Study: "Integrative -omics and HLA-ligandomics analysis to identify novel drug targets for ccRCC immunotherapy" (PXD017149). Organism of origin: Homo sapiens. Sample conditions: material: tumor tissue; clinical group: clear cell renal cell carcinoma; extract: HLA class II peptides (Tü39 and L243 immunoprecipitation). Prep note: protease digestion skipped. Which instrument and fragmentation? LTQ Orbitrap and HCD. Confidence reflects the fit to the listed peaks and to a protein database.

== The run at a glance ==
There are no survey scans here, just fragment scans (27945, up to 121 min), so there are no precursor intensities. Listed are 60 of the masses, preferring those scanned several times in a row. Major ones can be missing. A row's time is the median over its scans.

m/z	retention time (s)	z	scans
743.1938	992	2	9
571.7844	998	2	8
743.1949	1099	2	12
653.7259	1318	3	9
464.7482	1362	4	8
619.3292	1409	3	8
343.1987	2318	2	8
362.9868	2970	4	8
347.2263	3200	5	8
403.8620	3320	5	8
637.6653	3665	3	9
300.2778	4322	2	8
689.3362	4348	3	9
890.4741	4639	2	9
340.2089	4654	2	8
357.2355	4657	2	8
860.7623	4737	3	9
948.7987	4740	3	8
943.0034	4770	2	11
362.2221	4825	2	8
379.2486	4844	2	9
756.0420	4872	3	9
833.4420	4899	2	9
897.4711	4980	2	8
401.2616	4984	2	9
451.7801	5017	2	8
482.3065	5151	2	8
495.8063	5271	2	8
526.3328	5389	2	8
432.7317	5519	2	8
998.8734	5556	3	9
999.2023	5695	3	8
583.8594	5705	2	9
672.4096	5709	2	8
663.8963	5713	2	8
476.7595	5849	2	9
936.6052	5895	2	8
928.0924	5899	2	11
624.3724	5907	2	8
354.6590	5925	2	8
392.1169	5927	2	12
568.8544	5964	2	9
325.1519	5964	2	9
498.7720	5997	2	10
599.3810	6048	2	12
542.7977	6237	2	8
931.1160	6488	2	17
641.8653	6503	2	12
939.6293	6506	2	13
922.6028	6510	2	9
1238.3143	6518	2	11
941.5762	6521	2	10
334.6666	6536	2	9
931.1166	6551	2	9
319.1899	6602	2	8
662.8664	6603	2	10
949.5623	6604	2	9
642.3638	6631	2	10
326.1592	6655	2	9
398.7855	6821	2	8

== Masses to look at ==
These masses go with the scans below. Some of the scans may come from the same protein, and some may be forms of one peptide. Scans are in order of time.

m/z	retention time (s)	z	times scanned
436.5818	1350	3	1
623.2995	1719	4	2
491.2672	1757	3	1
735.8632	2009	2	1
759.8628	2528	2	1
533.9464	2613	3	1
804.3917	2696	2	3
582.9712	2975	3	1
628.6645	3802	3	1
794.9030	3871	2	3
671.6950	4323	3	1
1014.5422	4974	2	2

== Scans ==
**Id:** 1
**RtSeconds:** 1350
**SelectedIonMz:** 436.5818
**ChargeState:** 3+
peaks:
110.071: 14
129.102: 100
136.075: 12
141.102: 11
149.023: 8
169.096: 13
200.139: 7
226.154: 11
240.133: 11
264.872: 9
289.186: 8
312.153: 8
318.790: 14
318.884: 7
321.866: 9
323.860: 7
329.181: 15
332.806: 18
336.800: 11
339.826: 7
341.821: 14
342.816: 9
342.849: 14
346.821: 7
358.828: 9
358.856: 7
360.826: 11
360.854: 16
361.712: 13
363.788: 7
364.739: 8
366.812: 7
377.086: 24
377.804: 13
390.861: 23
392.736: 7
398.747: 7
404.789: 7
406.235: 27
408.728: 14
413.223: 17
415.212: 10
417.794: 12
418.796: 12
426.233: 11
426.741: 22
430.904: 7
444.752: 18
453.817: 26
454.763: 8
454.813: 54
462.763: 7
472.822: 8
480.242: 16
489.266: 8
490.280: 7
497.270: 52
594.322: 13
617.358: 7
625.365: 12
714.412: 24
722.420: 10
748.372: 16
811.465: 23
Fragment annotation:
289.19  y3 +AKA
489.27  y5 +AE
617.36  y6 +K
714.41  y7 +P
811.47  y8 +P
406.24  y8²⁺
490.28  y10²⁺ +PA
329.18  b3 +KEA
426.23  b4 +P
497.27  b5 +A
594.32  b6 +P
200.14  y2-H2O
240.13  b2-H2O
312.15  b3-NH3
480.24  b5-NH3
430.90  prec-NH3³⁺
625.37  internal PKAEAK
Suggested sequence: KEAPAPPKAEAKA
Confidence in the match: confident
From: Large ribosomal subunit protein uL23 (RPL23A, P62750)

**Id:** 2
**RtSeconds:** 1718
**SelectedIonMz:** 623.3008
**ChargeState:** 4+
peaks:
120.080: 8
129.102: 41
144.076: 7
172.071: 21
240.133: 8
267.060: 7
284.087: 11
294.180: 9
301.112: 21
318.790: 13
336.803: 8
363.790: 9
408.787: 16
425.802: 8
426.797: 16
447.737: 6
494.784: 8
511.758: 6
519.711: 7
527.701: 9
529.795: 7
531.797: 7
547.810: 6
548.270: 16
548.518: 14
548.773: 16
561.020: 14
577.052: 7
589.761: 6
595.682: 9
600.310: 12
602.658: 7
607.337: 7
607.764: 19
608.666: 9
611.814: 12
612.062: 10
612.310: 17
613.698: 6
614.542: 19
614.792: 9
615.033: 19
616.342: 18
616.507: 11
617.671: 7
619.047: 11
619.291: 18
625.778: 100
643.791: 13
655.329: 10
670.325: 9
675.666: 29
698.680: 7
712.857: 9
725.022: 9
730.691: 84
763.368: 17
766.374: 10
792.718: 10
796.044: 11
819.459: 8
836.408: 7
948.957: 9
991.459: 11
Fragment annotation:
294.18  y2 +KF
766.37  y6
447.74  y7²⁺ +K
600.31  y10²⁺ +APH
655.33  y16³⁺
730.69  y18³⁺ +PE
548.27  y18⁴⁺
792.72  y20³⁺ +GE
172.07  b2 +NG
301.11  b3 +E
284.09  b3-NH3
144.08  a2
619.05  prec-NH3⁴⁺
120.08  immonium F
548.52  y18⁴⁺ M+1
548.77  y18⁴⁺ M+2
Suggested sequence: NGEPEHIERNDAPHKNTQEKF
Confidence in the match: fairly confident
From: Delta(14)-sterol reductase LBR (LBR, Q14739)

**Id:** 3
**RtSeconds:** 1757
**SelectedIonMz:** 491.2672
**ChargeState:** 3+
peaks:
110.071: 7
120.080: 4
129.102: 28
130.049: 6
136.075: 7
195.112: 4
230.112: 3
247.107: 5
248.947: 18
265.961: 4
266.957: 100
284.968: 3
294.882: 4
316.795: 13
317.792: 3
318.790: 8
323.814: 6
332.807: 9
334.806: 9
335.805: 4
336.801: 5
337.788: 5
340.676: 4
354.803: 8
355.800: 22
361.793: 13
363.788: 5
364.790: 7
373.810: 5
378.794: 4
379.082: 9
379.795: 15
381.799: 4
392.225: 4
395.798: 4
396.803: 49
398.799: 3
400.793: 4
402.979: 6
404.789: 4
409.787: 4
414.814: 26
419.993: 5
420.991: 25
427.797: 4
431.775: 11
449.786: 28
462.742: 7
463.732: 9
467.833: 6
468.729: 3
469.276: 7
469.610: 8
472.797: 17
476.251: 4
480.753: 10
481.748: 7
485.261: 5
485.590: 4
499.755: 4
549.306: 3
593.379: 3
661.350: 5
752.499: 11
Fragment annotation:
661.35  y6
485.26  b9²⁺
549.31  b10²⁺ +K
340.68  b6-H2O²⁺
476.25  b9-H2O²⁺
485.59  prec-NH3³⁺
Suggested sequence: RNKPSDLGTKLQD
Confidence in the match: fairly confident
From: Stress-induced-phosphoprotein 1 (STIP1, P31948)

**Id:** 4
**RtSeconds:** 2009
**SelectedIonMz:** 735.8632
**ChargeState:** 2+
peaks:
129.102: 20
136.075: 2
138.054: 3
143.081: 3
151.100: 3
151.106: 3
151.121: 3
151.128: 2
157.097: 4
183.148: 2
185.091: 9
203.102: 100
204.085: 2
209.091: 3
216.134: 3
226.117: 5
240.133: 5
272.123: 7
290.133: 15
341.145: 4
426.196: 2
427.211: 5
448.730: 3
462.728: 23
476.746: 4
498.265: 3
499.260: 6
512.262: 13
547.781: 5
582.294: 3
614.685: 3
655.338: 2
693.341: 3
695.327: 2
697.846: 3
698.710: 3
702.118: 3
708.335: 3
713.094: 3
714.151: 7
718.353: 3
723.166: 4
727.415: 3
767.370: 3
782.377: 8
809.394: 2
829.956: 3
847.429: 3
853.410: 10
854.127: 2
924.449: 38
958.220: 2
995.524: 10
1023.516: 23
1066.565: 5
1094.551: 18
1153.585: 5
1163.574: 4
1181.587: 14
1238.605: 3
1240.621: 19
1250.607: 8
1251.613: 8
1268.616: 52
Fragment annotation:
203.10  y2 +PS
290.13  y3 +S
143.08  b2 +AA
499.26  b5 +AER
782.38  b8 +PGE
853.41  b9 +A
427.21  b9²⁺
924.45  b10 +A
462.73  b10²⁺
1023.52  b11 +V
512.26  b11²⁺
1094.55  b12 +A
547.78  b12²⁺
1181.59  b13 +S
1268.62  b14 +S
185.09  y2-H2O
272.12  y3-H2O
1163.57  b13-H2O
582.29  b13-H2O²⁺
1250.61  b14-H2O
995.52  a11
1066.57  a12
1153.59  a13
1240.62  a14
426.20  internal PGEAA
1251.61  b14-H2O M+1
Suggested sequence: AAAERPGEAAVASSPS
Confidence in the match: confident
From: Myristoylated alanine-rich C-kinase substrate (MARCKS, P29966)

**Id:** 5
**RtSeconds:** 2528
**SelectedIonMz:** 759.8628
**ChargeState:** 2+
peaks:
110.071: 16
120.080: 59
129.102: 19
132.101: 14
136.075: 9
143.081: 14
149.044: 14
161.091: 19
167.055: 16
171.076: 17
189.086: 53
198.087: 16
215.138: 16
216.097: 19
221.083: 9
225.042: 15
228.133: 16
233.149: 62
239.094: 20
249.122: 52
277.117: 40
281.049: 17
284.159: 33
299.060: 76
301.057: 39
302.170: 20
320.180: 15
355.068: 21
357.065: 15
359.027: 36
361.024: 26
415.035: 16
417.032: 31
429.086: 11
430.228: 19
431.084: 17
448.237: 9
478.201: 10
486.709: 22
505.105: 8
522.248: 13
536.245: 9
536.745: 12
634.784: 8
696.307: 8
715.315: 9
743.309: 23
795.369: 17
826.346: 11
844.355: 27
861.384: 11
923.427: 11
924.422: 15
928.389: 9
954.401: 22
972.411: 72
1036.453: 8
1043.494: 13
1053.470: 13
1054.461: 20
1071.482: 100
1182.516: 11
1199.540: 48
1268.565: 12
Fragment annotation:
132.10  y1 +L
233.15  y2 +T
320.18  y3 +S
448.24  y4 +Q
277.12  b2 +FE
743.31  b6
844.36  b7 +T
972.41  b8 +Q
486.71  b8²⁺
1071.48  b9 +V
536.25  b9²⁺
1199.54  b10 +Q
215.14  y2-H2O
302.17  y3-H2O
430.23  y4-H2O
826.35  b7-H2O
954.40  b8-H2O
478.20  b8-NH3²⁺
1053.47  b9-H2O
1054.46  b9-NH3
1182.52  b10-NH3
1268.57  b11-H2O
634.78  b11-H2O²⁺
249.12  a2
715.32  a6
161.09  internal ST-CO
171.08  internal ST-H2O
189.09  internal ST
198.09  internal NT-H2O
216.10  internal NT
228.13  internal QV
110.07  immonium H
120.08  immonium F
Suggested sequence: FENTNHTQVQSTL
Confidence in the match: confident
From: Calponin-1 (CNN1, P51911)

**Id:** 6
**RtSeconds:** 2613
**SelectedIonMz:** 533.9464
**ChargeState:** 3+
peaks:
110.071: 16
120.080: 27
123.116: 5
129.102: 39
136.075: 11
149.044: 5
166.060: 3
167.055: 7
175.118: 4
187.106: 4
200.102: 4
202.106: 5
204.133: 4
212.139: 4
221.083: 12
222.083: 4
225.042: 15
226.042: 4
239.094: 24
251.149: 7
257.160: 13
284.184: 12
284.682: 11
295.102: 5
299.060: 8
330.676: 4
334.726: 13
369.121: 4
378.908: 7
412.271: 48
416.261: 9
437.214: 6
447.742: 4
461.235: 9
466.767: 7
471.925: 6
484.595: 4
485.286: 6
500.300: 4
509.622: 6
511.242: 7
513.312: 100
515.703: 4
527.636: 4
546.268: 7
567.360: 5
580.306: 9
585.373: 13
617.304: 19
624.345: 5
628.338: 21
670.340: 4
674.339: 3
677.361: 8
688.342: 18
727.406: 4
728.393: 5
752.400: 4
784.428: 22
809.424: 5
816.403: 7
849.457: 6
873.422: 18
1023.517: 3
Fragment annotation:
175.12  y1 +R
416.26  y4 +GLA
513.31  y5 +P
257.16  y5²⁺
628.34  y6 +D
727.41  y7 +V
784.43  y8 +G
546.27  b4
617.30  b5 +A
688.34  b6 +A
816.40  b7 +Q
873.42  b8 +G
437.21  b8²⁺
447.74  y9-H2O²⁺
624.35  b6-CH4SO
752.40  b7-CH4SO
809.42  b8-CH4SO
1023.52  b10-CH4SO
Suggested sequence: ERM[Oxidation]LAAQGVDPGLAR
Confidence in the match: confident
From: Thymidine phosphorylase (TYMP, P19971)

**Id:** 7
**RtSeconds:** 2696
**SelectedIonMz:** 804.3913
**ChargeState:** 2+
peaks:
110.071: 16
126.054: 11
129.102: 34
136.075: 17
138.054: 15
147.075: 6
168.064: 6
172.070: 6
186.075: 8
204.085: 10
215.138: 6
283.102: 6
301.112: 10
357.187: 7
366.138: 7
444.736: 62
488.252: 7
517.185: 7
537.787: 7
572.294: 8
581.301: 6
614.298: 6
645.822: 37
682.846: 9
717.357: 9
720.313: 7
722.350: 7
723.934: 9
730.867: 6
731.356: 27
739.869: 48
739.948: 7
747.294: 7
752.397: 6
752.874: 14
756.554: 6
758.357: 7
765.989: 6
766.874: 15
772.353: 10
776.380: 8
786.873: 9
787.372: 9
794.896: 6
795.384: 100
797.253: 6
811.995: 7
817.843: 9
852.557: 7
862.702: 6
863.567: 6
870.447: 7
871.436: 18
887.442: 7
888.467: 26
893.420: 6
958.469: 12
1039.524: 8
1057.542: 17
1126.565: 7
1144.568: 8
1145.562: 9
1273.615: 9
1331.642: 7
Fragment annotation:
147.08  y1 +Q
572.29  y6
758.36  y8 +GE
871.44  y9 +L
731.36  b14²⁺
722.35  b14-H2O²⁺
795.38  prec-H2O²⁺
Suggested sequence: KNMSEFLGEASIPGQ
Confidence in the match: fairly confident
From: Pleckstrin homology domain-containing family G member 5 (PLEKHG5, O94827)

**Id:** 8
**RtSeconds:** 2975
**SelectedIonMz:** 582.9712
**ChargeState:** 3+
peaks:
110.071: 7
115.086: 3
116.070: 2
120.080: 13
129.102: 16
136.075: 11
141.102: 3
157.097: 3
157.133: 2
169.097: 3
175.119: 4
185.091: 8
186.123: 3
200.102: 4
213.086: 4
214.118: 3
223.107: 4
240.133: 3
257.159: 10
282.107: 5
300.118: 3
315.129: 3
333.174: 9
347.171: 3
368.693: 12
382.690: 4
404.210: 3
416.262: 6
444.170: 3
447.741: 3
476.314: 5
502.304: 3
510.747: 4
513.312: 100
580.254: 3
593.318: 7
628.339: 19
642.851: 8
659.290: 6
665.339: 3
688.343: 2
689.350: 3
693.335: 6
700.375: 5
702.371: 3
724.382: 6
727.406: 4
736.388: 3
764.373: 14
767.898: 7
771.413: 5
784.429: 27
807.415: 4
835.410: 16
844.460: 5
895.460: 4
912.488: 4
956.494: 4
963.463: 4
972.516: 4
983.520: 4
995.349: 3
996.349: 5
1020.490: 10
Relative to scan 6, the neutral mass is about 147.07 Da heavier. The peaks in common include scan 6's y1, y4, y5, y5²⁺, y6, y7 and y8. Shifted by that mass: that scan's b4 to 693.34 (b5 here), b5 to 764.37 (b6 here), b6 to 835.41 (b7 here), b7 to 963.46 (b8 here), b8 to 1020.49 (b9 here).
Fragment annotation:
175.12  y1 +R
416.26  y4 +GLA
513.31  y5 +P
257.16  y5²⁺
628.34  y6 +D
727.41  y7 +V
784.43  y8 +G
912.49  y9 +Q
983.52  y10 +A
580.25  b4
693.34  b5 +L
347.17  b5²⁺
764.37  b6 +A
382.69  b6²⁺
835.41  b7 +A
963.46  b8 +Q
1020.49  b9 +G
510.75  b9²⁺
895.46  y9-NH3
447.74  y9-H2O²⁺
700.38  b6-CH4SO
771.41  b7-CH4SO
956.49  b9-CH4SO
665.34  a5
807.42  a7
129.10  internal GV-CO
157.10  internal GV
185.09  internal DP-CO
200.10  internal AQ
213.09  internal DP
120.08  immonium F
Suggested sequence: FERM[Oxidation]LAAQGVDPGLAR
Confidence in the match: confident
From: Thymidine phosphorylase (TYMP, P19971)

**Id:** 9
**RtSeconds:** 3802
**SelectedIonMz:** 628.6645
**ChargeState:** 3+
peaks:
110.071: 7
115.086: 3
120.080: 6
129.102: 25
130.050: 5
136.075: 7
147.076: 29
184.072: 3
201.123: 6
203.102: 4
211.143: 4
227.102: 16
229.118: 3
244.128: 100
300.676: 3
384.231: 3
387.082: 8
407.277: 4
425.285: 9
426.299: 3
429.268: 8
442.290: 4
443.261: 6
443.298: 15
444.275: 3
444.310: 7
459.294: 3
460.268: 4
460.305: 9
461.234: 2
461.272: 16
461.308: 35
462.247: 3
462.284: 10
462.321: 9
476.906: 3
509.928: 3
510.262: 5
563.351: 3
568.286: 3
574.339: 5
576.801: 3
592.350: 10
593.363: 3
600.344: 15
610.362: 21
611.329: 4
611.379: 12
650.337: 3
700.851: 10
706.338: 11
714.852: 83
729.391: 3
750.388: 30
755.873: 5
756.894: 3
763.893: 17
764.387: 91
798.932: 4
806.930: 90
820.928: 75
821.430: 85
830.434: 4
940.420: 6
Fragment annotation:
147.08  y1 +Q
244.13  y2 +P
576.80  b9²⁺
650.34  b10²⁺ +F
714.85  b11²⁺ +E
764.39  b12²⁺ +V
820.93  b13²⁺ +I
130.05  y1-NH3
227.10  y2-NH3
568.29  b9-NH3²⁺
706.34  b11-NH3²⁺
755.87  b12-NH3²⁺
201.12  internal EV-CO
211.14  internal IP
229.12  internal EV
110.07  immonium H
120.08  immonium F
136.08  immonium Y
821.43  b13²⁺ M+1
Suggested sequence: [Gln->pyro-Glu]-QEHTYRVVRFEVIPQ
Confidence in the match: fairly confident
From: Transmembrane 9 superfamily member 4 (TM9SF4, Q92544)

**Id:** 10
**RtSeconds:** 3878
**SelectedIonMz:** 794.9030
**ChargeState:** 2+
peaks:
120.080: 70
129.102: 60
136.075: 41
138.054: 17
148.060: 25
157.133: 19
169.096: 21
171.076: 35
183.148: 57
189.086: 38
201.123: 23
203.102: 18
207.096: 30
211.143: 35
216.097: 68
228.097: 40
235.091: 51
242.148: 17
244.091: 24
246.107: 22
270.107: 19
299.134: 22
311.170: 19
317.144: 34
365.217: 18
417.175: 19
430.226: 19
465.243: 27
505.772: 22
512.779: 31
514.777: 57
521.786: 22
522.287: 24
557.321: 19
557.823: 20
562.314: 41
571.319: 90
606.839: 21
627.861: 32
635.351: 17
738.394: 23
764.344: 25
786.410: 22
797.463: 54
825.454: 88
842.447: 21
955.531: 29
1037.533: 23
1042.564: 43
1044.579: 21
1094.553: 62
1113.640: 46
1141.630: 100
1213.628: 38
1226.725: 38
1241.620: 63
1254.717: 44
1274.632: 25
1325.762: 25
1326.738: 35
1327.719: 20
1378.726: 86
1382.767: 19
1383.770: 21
Fragment annotation:
148.06  y1 +E
235.09  y2 +S
764.34  y7
1274.63  y12
216.10  b2 +TN
825.45  b8
1037.53  b10 +PD
1094.55  b11 +G
1241.62  b12 +F
797.46  a8
1213.63  a12
270.11  internal PDG
311.17  internal NVP
417.18  internal PDGF
120.08  immonium F
Suggested sequence: TNVPRASVPDGFLSE
Confidence in the match: confident
From: Macrophage migration inhibitory factor (MIF, P14174)

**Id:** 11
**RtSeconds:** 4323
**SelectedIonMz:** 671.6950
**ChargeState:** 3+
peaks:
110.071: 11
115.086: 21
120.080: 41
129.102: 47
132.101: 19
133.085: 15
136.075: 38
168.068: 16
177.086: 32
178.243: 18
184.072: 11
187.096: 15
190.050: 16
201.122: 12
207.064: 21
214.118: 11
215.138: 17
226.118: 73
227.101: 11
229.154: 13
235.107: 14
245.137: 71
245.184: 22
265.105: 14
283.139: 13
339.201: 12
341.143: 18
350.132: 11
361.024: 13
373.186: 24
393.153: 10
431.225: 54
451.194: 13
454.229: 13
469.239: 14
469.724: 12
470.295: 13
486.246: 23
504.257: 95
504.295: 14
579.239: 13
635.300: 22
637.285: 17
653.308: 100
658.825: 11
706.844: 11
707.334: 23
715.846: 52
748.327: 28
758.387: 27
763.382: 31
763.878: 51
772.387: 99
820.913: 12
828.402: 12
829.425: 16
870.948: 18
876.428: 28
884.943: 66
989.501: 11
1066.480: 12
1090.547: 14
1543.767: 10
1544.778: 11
Fragment annotation:
132.10  y1 +L
245.18  y2 +I
470.30  y4 +PQ
504.26  b4
748.33  b6 +ED
989.50  b8 +KI
1090.55  b9 +T
658.83  b11²⁺ +PE
715.85  b12²⁺ +N
1543.77  b13 +L
772.39  b13²⁺
820.91  b14²⁺ +P
884.94  b15²⁺ +Q
486.25  b4-H2O
706.84  b12-H2O²⁺
707.33  b12-NH3²⁺
763.38  b13-H2O²⁺
763.88  b13-NH3²⁺
215.14  internal IT
226.12  internal PQ
227.10  internal PE
339.20  internal LPQ
341.14  internal PEN
454.23  internal PENL
136.08  immonium Y
1544.78  b13 M+1
Suggested sequence: SRYPEDKITPENLPQIL
Confidence in the match: confident
From: Matrin-3 (MATR3, P43243)

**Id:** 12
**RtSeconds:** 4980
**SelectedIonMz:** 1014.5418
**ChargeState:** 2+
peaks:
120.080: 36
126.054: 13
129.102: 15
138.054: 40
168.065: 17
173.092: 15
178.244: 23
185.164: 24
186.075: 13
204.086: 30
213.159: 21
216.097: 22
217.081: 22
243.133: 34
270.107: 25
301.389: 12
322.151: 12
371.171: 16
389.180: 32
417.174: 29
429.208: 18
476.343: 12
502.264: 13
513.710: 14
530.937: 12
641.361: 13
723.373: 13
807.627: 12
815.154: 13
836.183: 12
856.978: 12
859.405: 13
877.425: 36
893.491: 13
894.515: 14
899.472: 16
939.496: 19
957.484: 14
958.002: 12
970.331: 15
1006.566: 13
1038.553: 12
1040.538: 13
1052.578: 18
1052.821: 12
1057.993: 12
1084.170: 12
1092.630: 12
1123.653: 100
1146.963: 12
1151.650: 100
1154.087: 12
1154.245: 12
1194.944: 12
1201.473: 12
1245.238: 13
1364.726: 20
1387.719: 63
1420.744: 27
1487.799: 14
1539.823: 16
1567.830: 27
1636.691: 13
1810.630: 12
Fragment annotation:
877.43  y8
1387.72  y13
958.00  y18²⁺
213.16  b2 +IV
641.36  b6
894.52  b8 +PR
1052.58  b10 +AS
1151.65  b11 +V
1420.74  b14 +PDG
1567.83  b15 +F
243.13  y2-H2O
859.41  y8-H2O
899.47  y17-H2O²⁺
185.16  a2
1123.65  a11
1539.82  a15
270.11  internal PDG
417.17  internal PDGF
429.21  internal VNTN
120.08  immonium F
Suggested sequence: IVNTNVPRASVPDGFLSEL
Confidence in the match: fairly confident
From: Macrophage migration inhibitory factor (MIF, P14174)

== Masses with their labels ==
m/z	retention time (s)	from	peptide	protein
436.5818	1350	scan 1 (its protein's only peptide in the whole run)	KEAPAPPKAEAKA	RPL23A (rests on one peptide)
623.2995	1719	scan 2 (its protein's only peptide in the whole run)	NGEPEHIERNDAPHKNTQEKF	LBR (rests on one peptide)
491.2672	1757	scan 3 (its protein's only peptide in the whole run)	RNKPSDLGTKLQD	STIP1 (rests on one peptide)
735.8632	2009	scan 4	AAAERPGEAAVASSPS	MARCKS
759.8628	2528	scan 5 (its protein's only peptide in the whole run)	FENTNHTQVQSTL	CNN1 (rests on one peptide)
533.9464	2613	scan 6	ERM[Oxidation]LAAQGVDPGLAR	TYMP
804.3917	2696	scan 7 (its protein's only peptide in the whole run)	KNMSEFLGEASIPGQ	PLEKHG5 (rests on one peptide)
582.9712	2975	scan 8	FERM[Oxidation]LAAQGVDPGLAR	TYMP
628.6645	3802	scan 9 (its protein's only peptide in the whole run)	[Gln->pyro-Glu]-QEHTYRVVRFEVIPQ	TM9SF4 (rests on one peptide)
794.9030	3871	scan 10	TNVPRASVPDGFLSE	MIF
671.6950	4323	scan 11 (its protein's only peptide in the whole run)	SRYPEDKITPENLPQIL	MATR3 (rests on one peptide)
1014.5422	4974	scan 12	IVNTNVPRASVPDGFLSEL	MIF

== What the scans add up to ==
- Scans 6 and 8: 2 peptides of Thymidine phosphorylase (TYMP, P19971). These scans cover residues 343-358 of its 482 residues.
- Scans 10 and 12: 2 peptides of Macrophage migration inhibitory factor (MIF, P14174). These scans cover residues 5-23 of its 115 residues.